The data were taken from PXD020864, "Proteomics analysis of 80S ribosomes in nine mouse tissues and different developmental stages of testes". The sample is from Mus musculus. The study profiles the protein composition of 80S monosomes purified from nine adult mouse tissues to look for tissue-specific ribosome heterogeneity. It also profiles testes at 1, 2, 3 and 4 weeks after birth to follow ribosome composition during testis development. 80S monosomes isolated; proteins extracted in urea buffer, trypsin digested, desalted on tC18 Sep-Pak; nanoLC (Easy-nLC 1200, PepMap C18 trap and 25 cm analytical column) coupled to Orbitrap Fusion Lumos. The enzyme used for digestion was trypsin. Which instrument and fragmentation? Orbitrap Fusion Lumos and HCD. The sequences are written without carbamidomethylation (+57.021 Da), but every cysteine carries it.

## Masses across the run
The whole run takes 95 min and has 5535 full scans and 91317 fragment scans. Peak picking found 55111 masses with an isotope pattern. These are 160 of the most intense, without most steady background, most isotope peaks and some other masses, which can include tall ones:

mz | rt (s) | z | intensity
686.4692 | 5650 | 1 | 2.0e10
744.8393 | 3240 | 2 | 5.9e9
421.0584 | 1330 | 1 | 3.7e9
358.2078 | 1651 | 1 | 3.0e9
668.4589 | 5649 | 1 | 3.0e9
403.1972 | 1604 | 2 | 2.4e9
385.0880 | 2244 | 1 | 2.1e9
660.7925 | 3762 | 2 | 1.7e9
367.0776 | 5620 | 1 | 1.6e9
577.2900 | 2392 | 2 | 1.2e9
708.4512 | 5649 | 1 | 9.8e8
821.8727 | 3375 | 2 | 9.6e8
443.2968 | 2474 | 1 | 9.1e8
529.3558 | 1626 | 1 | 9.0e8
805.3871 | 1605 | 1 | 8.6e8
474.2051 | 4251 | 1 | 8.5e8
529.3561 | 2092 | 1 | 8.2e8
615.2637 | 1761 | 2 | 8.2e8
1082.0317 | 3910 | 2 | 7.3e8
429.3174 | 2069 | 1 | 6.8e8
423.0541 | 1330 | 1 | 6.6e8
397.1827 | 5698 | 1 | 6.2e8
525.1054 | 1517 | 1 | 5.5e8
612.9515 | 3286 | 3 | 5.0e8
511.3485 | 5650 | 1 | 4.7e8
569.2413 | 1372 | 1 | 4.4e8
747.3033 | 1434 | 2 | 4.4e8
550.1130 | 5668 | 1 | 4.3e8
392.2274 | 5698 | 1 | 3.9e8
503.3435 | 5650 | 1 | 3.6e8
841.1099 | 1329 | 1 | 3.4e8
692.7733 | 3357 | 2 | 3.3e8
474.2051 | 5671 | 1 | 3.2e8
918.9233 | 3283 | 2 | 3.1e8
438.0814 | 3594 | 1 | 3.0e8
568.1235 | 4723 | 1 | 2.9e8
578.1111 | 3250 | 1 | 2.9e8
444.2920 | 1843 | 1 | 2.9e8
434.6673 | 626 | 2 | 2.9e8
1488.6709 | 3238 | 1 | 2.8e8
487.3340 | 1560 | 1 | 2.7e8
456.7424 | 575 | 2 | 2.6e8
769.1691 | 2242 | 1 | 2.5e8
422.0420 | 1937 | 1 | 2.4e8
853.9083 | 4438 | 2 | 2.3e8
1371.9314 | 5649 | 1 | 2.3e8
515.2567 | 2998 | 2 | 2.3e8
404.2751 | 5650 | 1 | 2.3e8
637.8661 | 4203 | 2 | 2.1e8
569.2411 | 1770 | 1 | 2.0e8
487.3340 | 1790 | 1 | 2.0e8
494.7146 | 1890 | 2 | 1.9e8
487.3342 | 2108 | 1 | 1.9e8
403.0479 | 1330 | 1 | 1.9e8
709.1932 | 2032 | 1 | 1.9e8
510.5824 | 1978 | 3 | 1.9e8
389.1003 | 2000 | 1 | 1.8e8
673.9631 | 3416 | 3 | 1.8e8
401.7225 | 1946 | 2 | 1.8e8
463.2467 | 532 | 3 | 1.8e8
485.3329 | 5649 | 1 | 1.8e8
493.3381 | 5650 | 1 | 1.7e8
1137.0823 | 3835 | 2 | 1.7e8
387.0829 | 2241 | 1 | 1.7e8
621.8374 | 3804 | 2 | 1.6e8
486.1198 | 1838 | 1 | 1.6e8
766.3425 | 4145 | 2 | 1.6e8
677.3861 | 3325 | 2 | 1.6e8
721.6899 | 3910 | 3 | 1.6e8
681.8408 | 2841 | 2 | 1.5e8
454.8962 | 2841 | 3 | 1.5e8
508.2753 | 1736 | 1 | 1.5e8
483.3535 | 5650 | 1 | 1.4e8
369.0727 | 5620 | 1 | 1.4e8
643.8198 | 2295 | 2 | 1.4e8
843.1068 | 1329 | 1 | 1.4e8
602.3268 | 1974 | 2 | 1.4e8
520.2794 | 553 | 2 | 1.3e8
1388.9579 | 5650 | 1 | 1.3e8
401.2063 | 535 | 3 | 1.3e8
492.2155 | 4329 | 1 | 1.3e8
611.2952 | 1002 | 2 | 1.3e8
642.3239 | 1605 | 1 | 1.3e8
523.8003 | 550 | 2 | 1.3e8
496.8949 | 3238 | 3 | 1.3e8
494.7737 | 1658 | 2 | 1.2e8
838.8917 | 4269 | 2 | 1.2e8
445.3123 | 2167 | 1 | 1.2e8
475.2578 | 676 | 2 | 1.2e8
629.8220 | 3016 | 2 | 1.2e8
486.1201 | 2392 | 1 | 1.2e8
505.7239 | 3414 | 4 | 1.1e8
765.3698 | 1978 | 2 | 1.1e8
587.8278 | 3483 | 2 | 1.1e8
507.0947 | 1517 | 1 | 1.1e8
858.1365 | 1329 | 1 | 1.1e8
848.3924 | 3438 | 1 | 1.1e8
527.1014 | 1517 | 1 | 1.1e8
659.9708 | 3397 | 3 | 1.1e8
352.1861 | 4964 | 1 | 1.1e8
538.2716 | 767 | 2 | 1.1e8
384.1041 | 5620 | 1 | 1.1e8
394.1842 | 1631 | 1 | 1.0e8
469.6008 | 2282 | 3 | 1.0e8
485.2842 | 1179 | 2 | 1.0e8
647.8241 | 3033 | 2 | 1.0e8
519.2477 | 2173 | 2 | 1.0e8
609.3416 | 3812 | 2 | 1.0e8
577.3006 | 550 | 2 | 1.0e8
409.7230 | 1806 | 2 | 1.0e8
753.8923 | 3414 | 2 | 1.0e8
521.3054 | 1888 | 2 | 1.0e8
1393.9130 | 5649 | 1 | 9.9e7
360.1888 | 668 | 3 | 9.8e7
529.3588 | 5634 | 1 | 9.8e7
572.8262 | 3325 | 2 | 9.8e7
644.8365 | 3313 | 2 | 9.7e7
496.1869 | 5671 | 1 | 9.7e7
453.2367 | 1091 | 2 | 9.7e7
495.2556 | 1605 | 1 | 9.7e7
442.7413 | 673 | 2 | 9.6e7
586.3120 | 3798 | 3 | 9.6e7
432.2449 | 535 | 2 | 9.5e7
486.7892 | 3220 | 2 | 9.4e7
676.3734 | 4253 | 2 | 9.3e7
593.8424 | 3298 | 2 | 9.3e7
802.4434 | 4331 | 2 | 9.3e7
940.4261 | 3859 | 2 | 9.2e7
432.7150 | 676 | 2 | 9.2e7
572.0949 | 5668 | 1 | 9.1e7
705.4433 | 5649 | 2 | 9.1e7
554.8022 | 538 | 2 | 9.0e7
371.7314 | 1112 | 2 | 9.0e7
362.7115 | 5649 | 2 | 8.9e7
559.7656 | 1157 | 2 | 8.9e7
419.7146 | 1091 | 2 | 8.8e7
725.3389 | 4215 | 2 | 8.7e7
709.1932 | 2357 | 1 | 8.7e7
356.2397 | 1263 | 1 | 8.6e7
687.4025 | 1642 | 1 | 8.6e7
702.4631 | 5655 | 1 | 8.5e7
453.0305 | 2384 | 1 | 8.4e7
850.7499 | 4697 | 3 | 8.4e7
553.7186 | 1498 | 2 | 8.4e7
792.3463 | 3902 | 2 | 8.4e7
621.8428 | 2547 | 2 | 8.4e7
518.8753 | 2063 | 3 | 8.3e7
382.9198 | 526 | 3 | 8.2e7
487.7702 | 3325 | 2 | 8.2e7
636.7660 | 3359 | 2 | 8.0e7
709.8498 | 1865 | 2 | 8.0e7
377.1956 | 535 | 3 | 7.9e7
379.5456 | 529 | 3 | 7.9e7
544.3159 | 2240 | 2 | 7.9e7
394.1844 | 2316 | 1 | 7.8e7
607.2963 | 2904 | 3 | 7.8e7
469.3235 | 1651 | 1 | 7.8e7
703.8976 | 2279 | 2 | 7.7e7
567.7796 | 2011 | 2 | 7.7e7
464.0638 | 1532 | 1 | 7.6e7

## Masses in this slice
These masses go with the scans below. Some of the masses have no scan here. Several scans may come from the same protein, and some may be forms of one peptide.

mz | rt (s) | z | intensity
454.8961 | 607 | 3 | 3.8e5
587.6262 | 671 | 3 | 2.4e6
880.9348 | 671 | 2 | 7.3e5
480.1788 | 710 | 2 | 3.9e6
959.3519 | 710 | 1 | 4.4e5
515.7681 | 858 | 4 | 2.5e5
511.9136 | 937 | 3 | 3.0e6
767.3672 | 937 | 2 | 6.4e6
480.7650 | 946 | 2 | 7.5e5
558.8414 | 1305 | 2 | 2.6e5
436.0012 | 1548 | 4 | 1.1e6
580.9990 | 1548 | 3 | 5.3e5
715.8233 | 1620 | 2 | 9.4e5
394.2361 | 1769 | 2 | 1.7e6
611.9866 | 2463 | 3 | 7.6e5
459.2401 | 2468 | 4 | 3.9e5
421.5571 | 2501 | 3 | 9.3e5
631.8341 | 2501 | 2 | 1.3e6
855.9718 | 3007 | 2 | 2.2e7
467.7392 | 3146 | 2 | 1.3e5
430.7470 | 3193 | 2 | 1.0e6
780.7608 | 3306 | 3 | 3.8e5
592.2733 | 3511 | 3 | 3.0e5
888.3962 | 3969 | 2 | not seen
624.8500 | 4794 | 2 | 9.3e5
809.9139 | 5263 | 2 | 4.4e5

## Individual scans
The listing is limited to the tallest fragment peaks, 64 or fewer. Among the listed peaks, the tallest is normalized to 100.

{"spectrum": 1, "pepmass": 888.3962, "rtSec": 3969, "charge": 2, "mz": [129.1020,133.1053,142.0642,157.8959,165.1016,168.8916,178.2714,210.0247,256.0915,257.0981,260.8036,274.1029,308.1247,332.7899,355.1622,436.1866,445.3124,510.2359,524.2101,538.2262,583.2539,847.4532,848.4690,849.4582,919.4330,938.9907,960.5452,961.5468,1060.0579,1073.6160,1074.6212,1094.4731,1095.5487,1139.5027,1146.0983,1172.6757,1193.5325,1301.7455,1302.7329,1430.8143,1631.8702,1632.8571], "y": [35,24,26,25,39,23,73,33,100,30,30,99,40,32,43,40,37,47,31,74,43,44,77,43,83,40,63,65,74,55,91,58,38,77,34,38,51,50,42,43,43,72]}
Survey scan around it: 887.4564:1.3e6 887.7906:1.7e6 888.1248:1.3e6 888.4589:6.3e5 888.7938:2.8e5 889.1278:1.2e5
Leading candidate: N(deam)GDLHVDNIDVFCEK
Chance of being right: 0.80
Runners-up: another sequence or form, 0.20
From: Probable imidazolonepropionase (Amdhd1, Q9DBA8), if the peptide is right
Assigned peaks:
1139.50	y9+
538.23	b5+
1094.47	b10+
1193.53	b11+
583.25	y4+
436.19	y3+
129.10	y1-H2O+

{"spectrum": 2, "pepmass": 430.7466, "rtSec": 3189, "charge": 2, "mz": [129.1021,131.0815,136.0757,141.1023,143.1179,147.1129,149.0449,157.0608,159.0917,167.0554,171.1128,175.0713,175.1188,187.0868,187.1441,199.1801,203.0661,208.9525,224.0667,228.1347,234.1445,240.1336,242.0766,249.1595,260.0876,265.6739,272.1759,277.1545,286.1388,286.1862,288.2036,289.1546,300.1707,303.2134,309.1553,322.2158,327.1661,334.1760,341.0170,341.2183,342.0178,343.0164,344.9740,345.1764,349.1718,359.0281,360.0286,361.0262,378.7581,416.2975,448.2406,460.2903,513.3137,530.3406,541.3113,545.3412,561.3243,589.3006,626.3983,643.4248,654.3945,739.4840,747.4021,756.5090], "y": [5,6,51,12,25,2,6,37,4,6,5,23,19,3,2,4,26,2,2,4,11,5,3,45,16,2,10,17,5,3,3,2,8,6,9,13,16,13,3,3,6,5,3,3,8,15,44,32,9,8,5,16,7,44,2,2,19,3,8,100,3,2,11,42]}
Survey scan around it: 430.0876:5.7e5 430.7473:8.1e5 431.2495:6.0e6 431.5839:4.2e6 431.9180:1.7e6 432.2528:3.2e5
Leading candidate: IWLVDSK
Chance of being right: 0.90
From: NADP-dependent malic enzyme (Me1, P06801)
Assigned peaks:
561.32	y5+
234.14	y2+
747.40	y6+
272.18	a2+
300.17	b2+
349.17	y3+
448.24	y4+
129.10	y1-H2O+
159.09	Imm-W
147.11	y1+

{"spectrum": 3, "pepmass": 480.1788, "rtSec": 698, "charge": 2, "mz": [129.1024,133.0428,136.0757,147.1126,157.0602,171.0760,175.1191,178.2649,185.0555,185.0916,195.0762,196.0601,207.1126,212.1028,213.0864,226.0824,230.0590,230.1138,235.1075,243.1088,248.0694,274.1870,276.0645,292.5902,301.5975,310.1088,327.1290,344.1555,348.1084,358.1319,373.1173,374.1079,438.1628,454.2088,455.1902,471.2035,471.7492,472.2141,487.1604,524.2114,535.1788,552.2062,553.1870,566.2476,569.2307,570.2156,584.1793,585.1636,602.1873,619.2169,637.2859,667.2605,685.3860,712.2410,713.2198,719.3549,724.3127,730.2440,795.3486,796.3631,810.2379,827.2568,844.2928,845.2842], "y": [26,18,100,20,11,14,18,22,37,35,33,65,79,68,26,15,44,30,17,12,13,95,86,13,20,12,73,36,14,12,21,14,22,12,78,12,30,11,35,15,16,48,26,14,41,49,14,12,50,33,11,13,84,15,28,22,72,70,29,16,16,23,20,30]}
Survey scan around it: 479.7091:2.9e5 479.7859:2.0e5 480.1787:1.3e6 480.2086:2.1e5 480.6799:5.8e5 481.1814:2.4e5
Leading candidate: CDPNDQNP
Chance of being right: 0.99
From: Sorbitol dehydrogenase (Sord, Q64442)
Assigned peaks:
276.06	b2+
455.19	y4-H2O+
327.13	internal DPN
730.24	b6+
212.10	y2-H2O+
602.19	b5+
570.22	y5-NH3+
569.23	y5-H2O+
487.16	b4+
230.11	y2+
713.22	b6-NH3+
213.09	y2-NH3+
827.26	b7-NH3+
373.12	b3+
844.29	b7+
133.04	a1+
712.24	b6-H2O+
584.18	b5-H2O+
248.07	a2+
585.16	b5-NH3+

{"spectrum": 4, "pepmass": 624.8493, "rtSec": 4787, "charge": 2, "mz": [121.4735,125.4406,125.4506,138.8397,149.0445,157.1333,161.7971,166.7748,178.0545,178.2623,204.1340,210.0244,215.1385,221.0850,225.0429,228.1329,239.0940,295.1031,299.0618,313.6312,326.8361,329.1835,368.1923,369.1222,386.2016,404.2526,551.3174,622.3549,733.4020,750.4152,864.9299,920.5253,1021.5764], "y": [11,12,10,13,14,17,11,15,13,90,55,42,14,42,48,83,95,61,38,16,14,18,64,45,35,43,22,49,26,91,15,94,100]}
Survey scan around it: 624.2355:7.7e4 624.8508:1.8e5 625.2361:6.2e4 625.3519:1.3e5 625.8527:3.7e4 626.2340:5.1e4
Leading candidate: (carb)-AITGIQAFTVGK
Chance of being right: 0.90
From: Glutaryl-CoA dehydrogenase, mitochondrial (Gcdh, Q60759)
Assigned peaks:
1021.58	y10+
920.53	y9+
750.42	y7+
228.13	b2+
368.19	b4-H2O+
204.13	y2+
622.35	y6+
404.25	y4+
386.20	b4+
733.40	y7-NH3+
551.32	y5+
329.18	b3+
215.14	internal IT

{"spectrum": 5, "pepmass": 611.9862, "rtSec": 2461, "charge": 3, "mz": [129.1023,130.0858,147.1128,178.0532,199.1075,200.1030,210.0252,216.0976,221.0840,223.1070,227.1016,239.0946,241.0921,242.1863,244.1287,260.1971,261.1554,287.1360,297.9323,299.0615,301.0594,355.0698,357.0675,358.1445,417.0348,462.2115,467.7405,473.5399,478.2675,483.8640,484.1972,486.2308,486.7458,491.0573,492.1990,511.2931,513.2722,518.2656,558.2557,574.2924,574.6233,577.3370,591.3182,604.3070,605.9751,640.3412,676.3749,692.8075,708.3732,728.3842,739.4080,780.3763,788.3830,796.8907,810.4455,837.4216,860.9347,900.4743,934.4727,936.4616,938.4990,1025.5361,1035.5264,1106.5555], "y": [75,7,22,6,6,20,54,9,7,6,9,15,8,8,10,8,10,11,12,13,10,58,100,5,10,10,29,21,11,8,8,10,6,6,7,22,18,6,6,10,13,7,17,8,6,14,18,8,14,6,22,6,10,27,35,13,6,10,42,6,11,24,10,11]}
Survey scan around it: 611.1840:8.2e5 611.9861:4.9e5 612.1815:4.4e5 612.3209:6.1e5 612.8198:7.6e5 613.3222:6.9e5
Leading candidate: LKDQDKATPEMVSMLK
Chance of being right: 0.99
From: Glutaryl-CoA dehydrogenase, mitochondrial (Gcdh, Q60759)
Assigned peaks:
129.10	y1-H2O+
934.47	y8+
467.74	y8++
796.89	y14++
147.11	y1+
708.37	y6+
837.42	y7+
574.62	y15+++ iso1
1106.56	y10+
478.27	y4+
1035.53	y9+
900.47	b8+
574.29	y15+++
788.38	y14-NH3++
260.20	y2+
242.19	b2+
130.09	y1-NH3+
577.34	y5+
605.98	p-H2O+++
518.27	y9++
860.93	y15++
728.38	b6+
358.14	internal PEM

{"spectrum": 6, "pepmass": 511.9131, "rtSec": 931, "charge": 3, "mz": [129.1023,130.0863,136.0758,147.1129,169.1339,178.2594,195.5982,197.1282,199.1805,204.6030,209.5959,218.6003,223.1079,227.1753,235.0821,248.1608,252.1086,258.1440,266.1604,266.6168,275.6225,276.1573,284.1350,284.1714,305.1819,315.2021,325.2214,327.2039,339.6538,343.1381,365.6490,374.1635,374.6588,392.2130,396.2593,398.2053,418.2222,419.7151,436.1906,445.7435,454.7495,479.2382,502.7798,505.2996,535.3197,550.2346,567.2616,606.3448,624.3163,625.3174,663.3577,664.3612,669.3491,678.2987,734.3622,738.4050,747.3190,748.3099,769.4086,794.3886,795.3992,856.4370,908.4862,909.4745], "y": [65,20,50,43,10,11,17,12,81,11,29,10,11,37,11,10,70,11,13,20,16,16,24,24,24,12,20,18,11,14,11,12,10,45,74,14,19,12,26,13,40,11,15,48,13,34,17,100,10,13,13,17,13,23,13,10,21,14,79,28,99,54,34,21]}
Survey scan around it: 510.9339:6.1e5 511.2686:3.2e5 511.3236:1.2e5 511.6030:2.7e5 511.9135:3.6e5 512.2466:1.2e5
Leading candidate: HNPSNQSYTLSGTK
Chance of being right: 0.99
From: Glutaryl-CoA dehydrogenase, mitochondrial (Gcdh, Q60759)
Assigned peaks:
606.34	y6+
769.41	y7+
252.11	b2+
129.10	y1-H2O+
856.44	y8+
136.08	Imm-Y
505.30	y5+
392.21	y4+
147.11	y1+
550.23	b5+
209.60	b4-H2O++
436.19	b4+
305.18	y3+
678.30	b6+
747.32	b7-H2O+
130.09	y1-NH3+
266.62	b5-H2O++
275.62	b5++
748.31	b7-NH3+
374.16	b7-H2O++
419.72	y8-H2O++
258.14	internal LSG
235.08	b2-NH3+
339.65	b6++
248.16	y2+
218.60	b4++
374.66	b7-NH3++

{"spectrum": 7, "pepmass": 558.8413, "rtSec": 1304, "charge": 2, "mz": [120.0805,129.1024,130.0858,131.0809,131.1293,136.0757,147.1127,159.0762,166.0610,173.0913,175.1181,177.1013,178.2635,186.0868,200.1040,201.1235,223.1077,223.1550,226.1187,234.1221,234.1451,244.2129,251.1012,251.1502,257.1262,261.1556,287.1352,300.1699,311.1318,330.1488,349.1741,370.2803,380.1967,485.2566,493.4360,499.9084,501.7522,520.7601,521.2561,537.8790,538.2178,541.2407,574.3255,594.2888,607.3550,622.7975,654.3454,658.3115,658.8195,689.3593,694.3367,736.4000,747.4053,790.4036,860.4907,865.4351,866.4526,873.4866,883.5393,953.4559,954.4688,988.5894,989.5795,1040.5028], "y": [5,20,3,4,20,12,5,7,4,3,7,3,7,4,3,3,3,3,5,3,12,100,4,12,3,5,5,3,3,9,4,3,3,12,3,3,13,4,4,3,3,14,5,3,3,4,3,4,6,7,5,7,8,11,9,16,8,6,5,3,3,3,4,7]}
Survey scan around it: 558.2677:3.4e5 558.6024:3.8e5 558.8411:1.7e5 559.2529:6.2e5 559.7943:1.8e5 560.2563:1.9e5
Relative to scan 2, the neutral mass is about 256.19 Da heavier. Recurring here: scan 2's y1+, y2+, y3+ and y6+.
Leading candidate: KKIWLVDSK
Chance of being right: 0.90
From: NADP-dependent malic enzyme (Me1, P06801)
Assigned peaks:
129.10	y1-H2O+
234.15	y2+
860.49	y7+
747.41	y6+
147.11	y1+
883.54	b7+
349.17	y3+
988.59	y8+
370.28	b3+
130.09	y1-NH3+
Probably mixed in: TGQAAGFSYTDANKNK/3 at m/z 558.27, with b2+ 159.08, y2+ 261.16, b3+ 287.14, y6+ 689.36, y7+ 790.40, y9+ 1040.50

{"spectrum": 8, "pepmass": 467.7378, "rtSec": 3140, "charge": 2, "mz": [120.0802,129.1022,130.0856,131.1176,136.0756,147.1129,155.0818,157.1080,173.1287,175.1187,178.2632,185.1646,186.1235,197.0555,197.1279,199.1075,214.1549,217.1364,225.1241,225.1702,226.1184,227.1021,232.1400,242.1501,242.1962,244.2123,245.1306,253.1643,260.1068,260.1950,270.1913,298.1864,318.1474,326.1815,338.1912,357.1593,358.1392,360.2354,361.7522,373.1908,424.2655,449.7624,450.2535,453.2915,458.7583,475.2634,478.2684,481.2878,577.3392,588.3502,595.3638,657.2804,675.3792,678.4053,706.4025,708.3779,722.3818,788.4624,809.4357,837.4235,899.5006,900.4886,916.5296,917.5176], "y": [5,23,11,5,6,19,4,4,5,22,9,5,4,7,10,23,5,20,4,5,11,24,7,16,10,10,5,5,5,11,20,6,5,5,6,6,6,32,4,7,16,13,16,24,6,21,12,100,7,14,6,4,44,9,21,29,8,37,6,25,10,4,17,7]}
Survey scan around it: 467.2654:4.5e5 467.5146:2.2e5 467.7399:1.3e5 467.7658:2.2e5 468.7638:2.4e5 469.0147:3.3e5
Relative to scan 5, the neutral mass is about 899.48 Da lighter. Recurring here: that scan's y1+, y2+, y4+, y5+, y6+ and y7+.
Leading candidate: PEMVSMLK
Chance of being right: 0.99
From: Glutaryl-CoA dehydrogenase, mitochondrial (Gcdh, Q60759)
Assigned peaks:
708.38	y6+
837.42	y7+
227.10	b2+
129.10	y1-H2O+
199.11	a2+
147.11	y1+
478.27	y4+
130.09	y1-NH3+
260.20	y2+
577.34	y5+
358.14	b3+
657.28	b6-H2O+

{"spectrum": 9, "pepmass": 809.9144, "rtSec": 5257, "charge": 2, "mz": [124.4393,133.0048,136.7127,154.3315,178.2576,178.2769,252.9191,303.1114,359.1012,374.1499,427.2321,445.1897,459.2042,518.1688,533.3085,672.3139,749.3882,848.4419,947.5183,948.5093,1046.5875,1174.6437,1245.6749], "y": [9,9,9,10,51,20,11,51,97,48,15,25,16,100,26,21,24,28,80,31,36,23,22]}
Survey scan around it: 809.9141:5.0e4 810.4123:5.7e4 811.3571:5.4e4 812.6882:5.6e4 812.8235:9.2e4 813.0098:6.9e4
Leading candidate: (carb)-AMGAAQVVVTDLSASR
Chance of being right: 0.90
From: Sorbitol dehydrogenase (Sord, Q64442)
Assigned peaks:
947.52	y9+
303.11	b3+
374.15	b4+
1046.59	y10+
848.44	y8+
533.31	y5+
445.19	b5+
749.39	y7+
1174.64	y11+
1245.67	y12+
672.31	b7+

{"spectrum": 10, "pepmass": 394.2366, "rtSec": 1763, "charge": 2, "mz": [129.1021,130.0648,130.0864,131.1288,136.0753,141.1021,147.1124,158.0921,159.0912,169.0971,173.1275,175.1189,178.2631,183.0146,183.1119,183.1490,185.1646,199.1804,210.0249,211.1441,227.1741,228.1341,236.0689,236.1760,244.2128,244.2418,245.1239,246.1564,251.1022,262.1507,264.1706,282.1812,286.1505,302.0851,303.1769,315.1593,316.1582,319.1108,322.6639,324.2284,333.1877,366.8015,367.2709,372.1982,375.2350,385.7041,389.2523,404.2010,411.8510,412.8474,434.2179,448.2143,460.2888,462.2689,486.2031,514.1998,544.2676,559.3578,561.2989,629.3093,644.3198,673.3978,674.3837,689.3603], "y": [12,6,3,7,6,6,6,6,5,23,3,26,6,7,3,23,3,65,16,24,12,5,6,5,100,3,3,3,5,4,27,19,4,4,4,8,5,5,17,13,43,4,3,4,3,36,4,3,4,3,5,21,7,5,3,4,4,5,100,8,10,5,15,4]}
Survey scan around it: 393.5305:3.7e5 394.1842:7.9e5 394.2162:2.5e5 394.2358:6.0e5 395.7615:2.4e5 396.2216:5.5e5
Leading candidate: LILDSAR
Chance of being right: 0.90
From: Transketolase (Tkt, P40142)
Assigned peaks:
561.30	y5+
199.18	a2+
333.19	y3+
175.12	y1+
448.21	y4+
674.38	y6+
227.17	b2+
158.09	y1-NH3+
316.16	y3-NH3+
544.27	y5-NH3+
246.16	y2+

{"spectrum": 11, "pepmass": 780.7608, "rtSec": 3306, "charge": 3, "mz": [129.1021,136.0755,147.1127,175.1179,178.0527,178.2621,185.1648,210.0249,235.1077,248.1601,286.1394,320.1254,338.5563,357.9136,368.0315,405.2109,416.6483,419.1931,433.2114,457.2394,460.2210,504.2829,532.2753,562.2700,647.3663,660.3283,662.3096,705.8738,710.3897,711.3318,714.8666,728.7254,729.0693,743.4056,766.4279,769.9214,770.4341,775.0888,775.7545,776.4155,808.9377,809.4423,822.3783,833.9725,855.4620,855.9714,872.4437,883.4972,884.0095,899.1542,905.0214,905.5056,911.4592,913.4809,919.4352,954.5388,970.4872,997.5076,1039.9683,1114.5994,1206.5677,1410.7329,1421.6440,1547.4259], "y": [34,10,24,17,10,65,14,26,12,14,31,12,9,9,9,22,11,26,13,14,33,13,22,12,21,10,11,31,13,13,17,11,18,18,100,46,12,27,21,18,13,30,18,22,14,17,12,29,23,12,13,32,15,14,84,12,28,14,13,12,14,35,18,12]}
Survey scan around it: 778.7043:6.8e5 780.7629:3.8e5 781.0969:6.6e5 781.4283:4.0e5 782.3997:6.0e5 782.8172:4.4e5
Leading candidate: IGDFVVK(carb)KPMVLGHEAAGTVTK
Chance of being right: 0.80
Runners-up: IGDFVVKK(carb)PMVLGHEAAGTVTK, 0.10
These differ only in where the modification sits.
From: Sorbitol dehydrogenase (Sord, Q64442)
Assigned peaks (top candidate):
769.92	y15++
1410.73	y14+
129.10	y1-H2O+
286.14	b3+
705.87	y14++
970.49	y10+
775.09	p-NH3+++
419.19	internal GDFV
147.11	y1+
405.21	a4+
532.28	b5+
647.37	y7+
776.42	y8+
855.97	y16++ iso1
457.24	y9++
913.48	y9+
248.16	y2+
855.46	y16++
504.28	a5+
433.21	b4+
320.13	internal GDF
954.54	y18++

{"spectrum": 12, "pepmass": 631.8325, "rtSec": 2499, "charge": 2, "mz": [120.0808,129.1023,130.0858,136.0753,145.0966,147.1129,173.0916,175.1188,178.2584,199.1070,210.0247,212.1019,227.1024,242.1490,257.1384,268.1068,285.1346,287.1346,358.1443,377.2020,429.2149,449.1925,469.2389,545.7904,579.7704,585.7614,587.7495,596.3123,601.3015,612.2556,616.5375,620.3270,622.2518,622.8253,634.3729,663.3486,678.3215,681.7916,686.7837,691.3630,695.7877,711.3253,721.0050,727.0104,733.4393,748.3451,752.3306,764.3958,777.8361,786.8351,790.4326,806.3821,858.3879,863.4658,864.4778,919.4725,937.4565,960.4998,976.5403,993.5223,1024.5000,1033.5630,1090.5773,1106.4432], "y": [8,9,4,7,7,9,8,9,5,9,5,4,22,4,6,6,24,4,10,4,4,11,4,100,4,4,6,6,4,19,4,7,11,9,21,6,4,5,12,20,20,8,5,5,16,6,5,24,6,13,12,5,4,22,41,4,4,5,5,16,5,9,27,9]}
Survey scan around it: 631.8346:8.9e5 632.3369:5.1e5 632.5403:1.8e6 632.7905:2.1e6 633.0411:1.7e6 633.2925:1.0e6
Leading candidate: ATPEMVSMLKR
Chance of being right: 0.99
From: Glutaryl-CoA dehydrogenase, mitochondrial (Gcdh, Q60759)
Assigned peaks:
545.79	y9++
864.48	y7+
1090.58	y9+
634.37	y5+
733.44	y6+
993.52	y8+
358.14	internal PEM
175.12	y1+
622.83	p-H2O++
173.09	b2+
145.10	a2+
596.31	y10++
242.15	a3+
Probably mixed in: FHTVRDEECSELSM(ox)VADKTEK/4 at m/z 632.54, with y1+ 147.11, b2+ 285.13, y3+ 377.20, y5+ 620.33, y6+ 691.36, y7+ 790.43, y9+ 1024.50

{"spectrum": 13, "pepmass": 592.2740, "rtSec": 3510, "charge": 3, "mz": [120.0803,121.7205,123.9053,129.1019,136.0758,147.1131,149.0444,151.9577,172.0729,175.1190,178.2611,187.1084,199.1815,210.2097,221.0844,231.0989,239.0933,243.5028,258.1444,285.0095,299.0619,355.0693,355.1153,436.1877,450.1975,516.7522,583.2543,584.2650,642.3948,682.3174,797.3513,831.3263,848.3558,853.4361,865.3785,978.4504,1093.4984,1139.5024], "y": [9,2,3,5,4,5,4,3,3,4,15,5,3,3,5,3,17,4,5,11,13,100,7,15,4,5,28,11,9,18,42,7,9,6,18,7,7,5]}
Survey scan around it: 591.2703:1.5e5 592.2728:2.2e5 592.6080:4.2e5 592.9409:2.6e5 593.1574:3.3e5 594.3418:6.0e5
Leading candidate: NGDLHVDNIDVFCEK
Chance of being right: 0.99
From: Probable imidazolonepropionase (Amdhd1, Q9DBA8)
Assigned peaks:
797.35	y6+
583.25	y4+
682.32	y5+
865.38	b8+
436.19	y3+
120.08	Imm-F
848.36	b8-NH3+
1093.50	b10+
978.45	b9+
147.11	y1+
258.14	y2-H2O+
129.10	y1-H2O+
1139.50	y9+
172.07	b2+

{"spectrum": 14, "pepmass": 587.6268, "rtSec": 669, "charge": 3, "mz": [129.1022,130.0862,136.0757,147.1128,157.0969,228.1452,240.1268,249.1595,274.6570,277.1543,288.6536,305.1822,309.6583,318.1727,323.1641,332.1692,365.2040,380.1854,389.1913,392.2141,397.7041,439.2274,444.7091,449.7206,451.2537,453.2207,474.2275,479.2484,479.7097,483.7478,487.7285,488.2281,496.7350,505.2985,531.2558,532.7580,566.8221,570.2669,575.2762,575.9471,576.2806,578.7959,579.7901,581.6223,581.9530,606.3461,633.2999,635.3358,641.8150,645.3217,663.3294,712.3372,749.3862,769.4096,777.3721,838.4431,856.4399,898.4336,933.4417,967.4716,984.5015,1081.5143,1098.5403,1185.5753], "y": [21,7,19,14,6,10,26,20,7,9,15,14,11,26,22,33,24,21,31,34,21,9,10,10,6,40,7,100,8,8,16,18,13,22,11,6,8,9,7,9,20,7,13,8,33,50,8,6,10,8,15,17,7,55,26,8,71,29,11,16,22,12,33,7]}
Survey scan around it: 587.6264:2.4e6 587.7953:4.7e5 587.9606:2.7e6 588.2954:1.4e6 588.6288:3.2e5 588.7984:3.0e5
Compared with scan 6, the neutral mass is about 227.14 Da heavier. The peaks in common include scan 6's y1+, y3+, y4+, y5+, y6+, y7+ and y8+. Moved by the same mass, divided by the ion's charge: scan 6's b2+ to 479.25 (b4+ here), b4+ to 663.33 (b6+ here), b4++ to 332.17 (b6++ here), b5+ to 777.37 (b7+ here), b5++ to 389.19 (b7++ here).
Leading candidate: ARHNPSNQSYTLSGTK
Chance of being right: 0.99
From: Glutaryl-CoA dehydrogenase, mitochondrial (Gcdh, Q60759)
Assigned peaks:
479.25	b4+
856.44	y8+
769.41	y7+
606.35	y6+
453.22	b8++
392.21	y4+
1098.54	y10+
332.17	b6++
581.95	p-NH3+++
389.19	b7++
240.13	b4++
777.37	b7+
365.20	b3+
505.30	y5+
323.16	b6-H2O++
984.50	y9+
380.19	b7-H2O++
129.10	y1-H2O+
136.08	Imm-Y
488.23	b9-NH3++
967.47	y9-NH3+
487.73	b9-H2O++
288.65	b5++
663.33	b6+
305.18	y3+
147.11	y1+
496.74	b9++
1081.51	y10-NH3+
641.82	y12++
444.71	b8-NH3++
228.15	b2+
581.62	p-H2O+++
645.32	b6-H2O+
483.75	y9-H2O++
633.30	y12-NH3++
1185.58	y11+
130.09	y1-NH3+
451.25	a4+
635.34	a6+

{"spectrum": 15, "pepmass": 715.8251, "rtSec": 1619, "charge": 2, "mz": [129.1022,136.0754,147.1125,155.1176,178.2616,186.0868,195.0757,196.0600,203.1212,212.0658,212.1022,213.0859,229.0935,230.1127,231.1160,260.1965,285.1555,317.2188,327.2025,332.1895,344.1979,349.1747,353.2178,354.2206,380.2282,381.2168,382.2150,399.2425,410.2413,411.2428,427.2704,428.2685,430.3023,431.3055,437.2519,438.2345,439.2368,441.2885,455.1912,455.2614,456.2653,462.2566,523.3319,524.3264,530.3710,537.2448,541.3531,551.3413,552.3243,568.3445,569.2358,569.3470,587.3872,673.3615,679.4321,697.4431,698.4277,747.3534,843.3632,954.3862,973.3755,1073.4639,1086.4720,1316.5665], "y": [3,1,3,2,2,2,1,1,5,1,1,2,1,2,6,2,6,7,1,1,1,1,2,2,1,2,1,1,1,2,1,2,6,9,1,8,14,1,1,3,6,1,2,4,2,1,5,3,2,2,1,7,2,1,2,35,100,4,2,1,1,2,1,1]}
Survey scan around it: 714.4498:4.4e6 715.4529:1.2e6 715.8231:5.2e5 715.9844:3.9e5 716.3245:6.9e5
Against scan 3, the neutral mass is about 471.29 Da heavier. The peaks in common include that scan's y2+. Shifted by that mass: scan 3's b2+ to 747.35 (b6+ here), b5+ to 1073.46 (b9+ here).
Leading candidate: VMIKCDPNDQNP
Chance of being right: 0.90
From: Sorbitol dehydrogenase (Sord, Q64442)
Assigned peaks:
231.12	b2+
203.12	a2+
747.35	b6+
455.26	b4-NH3+
230.11	y2+
213.09	y2-NH3+
1073.46	b9+
537.24	b9++
455.19	y4-H2O+
212.10	y2-H2O+
569.24	y5-H2O+
344.20	b3+

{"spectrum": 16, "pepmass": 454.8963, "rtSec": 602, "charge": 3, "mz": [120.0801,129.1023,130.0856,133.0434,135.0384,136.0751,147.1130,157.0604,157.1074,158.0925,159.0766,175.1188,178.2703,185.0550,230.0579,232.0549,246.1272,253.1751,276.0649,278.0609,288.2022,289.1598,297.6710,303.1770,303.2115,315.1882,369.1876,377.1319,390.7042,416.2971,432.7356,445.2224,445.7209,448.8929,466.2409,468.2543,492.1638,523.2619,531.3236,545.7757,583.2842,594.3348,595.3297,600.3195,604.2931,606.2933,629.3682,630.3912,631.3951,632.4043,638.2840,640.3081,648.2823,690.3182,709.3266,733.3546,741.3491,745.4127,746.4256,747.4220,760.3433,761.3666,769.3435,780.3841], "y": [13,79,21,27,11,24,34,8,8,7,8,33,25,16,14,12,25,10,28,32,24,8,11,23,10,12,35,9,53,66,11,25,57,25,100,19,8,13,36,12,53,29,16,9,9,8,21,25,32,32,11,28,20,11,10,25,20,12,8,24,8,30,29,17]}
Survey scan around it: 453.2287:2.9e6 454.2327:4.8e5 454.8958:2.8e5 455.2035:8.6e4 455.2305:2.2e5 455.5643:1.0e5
Leading candidate: RPDVDGEKYQR
Chance of being right: 0.99
From: Small ribosomal subunit protein bS1m (Mrps28, Q9CY16)
Assigned peaks:
466.24	y3+
583.28	b5+
390.70	y6++
369.19	b3+
175.12	y1+
769.34	b7+
594.33	y4+
640.31	b6+
448.89	p-H2O+++
136.08	Imm-Y
303.18	y2+
741.35	a7+
468.25	b4+
297.67	y4++
157.11	y1-H2O+
289.16	y4-NH3++
158.09	y1-NH3+

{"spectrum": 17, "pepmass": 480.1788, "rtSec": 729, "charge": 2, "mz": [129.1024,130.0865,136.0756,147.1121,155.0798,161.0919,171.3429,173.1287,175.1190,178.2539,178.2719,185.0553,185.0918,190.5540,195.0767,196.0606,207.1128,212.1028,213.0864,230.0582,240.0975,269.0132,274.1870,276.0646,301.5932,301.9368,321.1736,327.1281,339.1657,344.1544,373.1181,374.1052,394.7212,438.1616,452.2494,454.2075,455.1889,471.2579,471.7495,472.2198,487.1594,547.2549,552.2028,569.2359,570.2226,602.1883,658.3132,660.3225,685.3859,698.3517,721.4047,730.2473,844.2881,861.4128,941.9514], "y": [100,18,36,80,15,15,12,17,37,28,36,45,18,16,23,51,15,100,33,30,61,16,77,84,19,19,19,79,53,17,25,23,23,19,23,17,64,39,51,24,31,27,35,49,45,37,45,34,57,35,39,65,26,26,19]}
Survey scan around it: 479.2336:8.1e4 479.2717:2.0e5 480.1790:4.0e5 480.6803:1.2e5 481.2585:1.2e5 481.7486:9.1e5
The same precursor as scan 3. The peaks in common include scan 3's b2+, b3+, b4+, b5+, b6+ and b7+.
Leading candidate: CDPNDQNP
Chance of being right: 0.98
From: Sorbitol dehydrogenase (Sord, Q64442)
Assigned peaks:
212.10	y2-H2O+
276.06	b2+
327.13	internal DPN
730.25	b6+
455.19	y4-H2O+
569.24	y5-H2O+
602.19	b5+
213.09	y2-NH3+
487.16	b4+
844.29	b7+
373.12	b3+

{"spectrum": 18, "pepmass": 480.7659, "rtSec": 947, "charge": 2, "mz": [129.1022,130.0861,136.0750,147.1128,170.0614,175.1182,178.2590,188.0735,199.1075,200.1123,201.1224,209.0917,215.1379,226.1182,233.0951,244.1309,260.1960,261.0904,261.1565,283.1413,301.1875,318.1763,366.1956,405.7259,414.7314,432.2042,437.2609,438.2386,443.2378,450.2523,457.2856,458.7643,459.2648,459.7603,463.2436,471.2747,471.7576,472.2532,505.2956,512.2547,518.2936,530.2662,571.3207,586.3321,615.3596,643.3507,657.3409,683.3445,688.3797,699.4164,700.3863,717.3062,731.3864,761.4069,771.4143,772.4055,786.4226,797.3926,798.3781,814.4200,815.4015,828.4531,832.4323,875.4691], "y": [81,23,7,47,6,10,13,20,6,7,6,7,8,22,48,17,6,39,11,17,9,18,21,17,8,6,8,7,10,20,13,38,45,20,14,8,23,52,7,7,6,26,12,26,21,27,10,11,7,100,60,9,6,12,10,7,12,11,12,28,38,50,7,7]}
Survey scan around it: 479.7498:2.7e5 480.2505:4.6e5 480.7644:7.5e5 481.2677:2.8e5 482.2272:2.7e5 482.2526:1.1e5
Leading candidate: (carb)-RGSVSLGNK
Chance of being right: 0.75
Runners-up: another sequence or form, 0.25
From: Sorbitol dehydrogenase (Sord, Q64442), if the peptide is right
Assigned peaks:
129.10	y1-H2O+
700.39	b7+
472.25	p-NH3++
147.11	y1+
814.42	b8+
643.35	b6+
530.27	b5+
471.76	p-H2O++
130.09	y1-NH3+
615.36	a6+
318.18	y3+
244.13	y2-NH3+
786.42	a8+
761.41	y8+
797.39	b8-NH3+
683.34	b7-NH3+
261.16	y2+
443.24	b4+
512.25	b5-H2O+
200.11	b1+
518.29	y5+

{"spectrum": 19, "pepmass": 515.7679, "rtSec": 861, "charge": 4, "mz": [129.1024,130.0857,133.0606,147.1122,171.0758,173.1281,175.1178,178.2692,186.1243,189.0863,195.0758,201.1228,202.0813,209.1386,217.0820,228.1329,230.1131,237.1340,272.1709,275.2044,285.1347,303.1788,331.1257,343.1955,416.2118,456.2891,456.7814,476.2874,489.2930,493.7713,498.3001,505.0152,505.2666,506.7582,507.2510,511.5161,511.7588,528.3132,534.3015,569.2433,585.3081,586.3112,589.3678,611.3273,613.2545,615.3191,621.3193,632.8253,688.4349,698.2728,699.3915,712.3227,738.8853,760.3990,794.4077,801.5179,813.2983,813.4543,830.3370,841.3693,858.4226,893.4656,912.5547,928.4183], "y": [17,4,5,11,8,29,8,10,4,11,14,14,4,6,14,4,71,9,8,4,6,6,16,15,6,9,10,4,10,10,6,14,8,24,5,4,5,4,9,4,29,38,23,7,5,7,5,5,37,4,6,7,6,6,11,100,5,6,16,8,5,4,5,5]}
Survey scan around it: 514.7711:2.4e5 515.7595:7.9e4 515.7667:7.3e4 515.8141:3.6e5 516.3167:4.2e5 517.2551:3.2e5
Leading candidate: unidentified

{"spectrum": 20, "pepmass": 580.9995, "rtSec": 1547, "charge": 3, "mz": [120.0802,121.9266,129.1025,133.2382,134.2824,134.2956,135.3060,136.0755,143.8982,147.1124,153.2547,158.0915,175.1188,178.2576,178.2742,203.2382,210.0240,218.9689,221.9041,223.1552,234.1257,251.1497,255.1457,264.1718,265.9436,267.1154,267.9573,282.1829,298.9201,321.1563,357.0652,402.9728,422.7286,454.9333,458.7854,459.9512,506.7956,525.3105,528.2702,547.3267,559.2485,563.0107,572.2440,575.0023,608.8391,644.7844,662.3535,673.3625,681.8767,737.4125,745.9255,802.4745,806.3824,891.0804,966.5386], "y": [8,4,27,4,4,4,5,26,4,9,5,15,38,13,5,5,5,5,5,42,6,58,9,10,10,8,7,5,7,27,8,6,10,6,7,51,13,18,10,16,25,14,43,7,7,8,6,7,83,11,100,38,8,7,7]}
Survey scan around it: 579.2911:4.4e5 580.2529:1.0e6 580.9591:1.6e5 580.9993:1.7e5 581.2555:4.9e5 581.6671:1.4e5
Leading candidate: HLKPGDRVAIEPGVPR
Chance of being right: 0.90
From: Sorbitol dehydrogenase (Sord, Q64442)
Assigned peaks:
745.93	y14++
681.88	y13++
251.15	b2+
223.16	a2+
175.12	y1+
525.31	y5+
547.33	y10++
158.09	y1-NH3+
737.41	y14-NH3++
255.15	y2-NH3+
608.84	b11++
673.36	y13-NH3++

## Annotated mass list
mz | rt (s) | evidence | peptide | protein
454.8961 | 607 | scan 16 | RPDVDGEKYQR | Mrps28
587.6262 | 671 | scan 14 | ARHNPSNQSYTLSGTK | Gcdh
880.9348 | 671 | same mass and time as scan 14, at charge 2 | ARHNPSNQSYTLSGTK | Gcdh
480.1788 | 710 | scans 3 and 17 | CDPNDQNP | Sord
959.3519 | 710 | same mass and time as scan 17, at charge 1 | CDPNDQNP | Sord
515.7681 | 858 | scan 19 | not assigned | -
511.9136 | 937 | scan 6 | HNPSNQSYTLSGTK | Gcdh
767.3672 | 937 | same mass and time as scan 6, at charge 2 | HNPSNQSYTLSGTK | Gcdh
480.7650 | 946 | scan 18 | (carb)-RGSVSLGNK (uncertain) | Sord, if the peptide is right
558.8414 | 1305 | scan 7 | KKIWLVDSK | Me1
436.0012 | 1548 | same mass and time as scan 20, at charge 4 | HLKPGDRVAIEPGVPR | Sord
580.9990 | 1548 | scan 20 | HLKPGDRVAIEPGVPR | Sord
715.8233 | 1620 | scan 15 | VMIKCDPNDQNP | Sord
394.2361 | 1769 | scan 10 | LILDSAR | Tkt
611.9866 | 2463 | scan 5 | LKDQDKATPEMVSMLK | Gcdh
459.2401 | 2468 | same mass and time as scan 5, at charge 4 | LKDQDKATPEMVSMLK | Gcdh
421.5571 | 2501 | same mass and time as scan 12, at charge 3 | ATPEMVSMLKR | Gcdh
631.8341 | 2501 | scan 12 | ATPEMVSMLKR | Gcdh
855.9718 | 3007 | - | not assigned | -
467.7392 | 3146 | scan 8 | PEMVSMLK | Gcdh
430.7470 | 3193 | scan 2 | IWLVDSK | Me1
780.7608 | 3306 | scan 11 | IGDFVVK(carb)KPMVLGHEAAGTVTK (site uncertain) | Sord
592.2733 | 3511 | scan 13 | NGDLHVDNIDVFCEK | Amdhd1
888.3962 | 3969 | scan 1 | N(deam)GDLHVDNIDVFCEK (uncertain) | Amdhd1, if the peptide is right
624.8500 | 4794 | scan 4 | (carb)-AITGIQAFTVGK | Gcdh
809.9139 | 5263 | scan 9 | (carb)-AMGAAQVVVTDLSASR | Sord

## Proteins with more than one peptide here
- Scans 2 and 7: 2 peptides of NADP-dependent malic enzyme (Me1, P06801). These scans cover residues 329-337 of its 572 residues.
- Scans 3, 9, 11, 15, 17 and 20: 5 peptides of Sorbitol dehydrogenase (Sord, Q64442). These scans cover residues 57-78, 85-100, 194-209 and 346-357 of its 357 residues. Scan 18 may belong here too.
- Scans 4, 5, 6, 8, 12 and 14: 6 peptides of Glutaryl-CoA dehydrogenase, mitochondrial (Gcdh, Q60759). These scans cover residues 195-210, 356-372 and 427-438 of its 438 residues.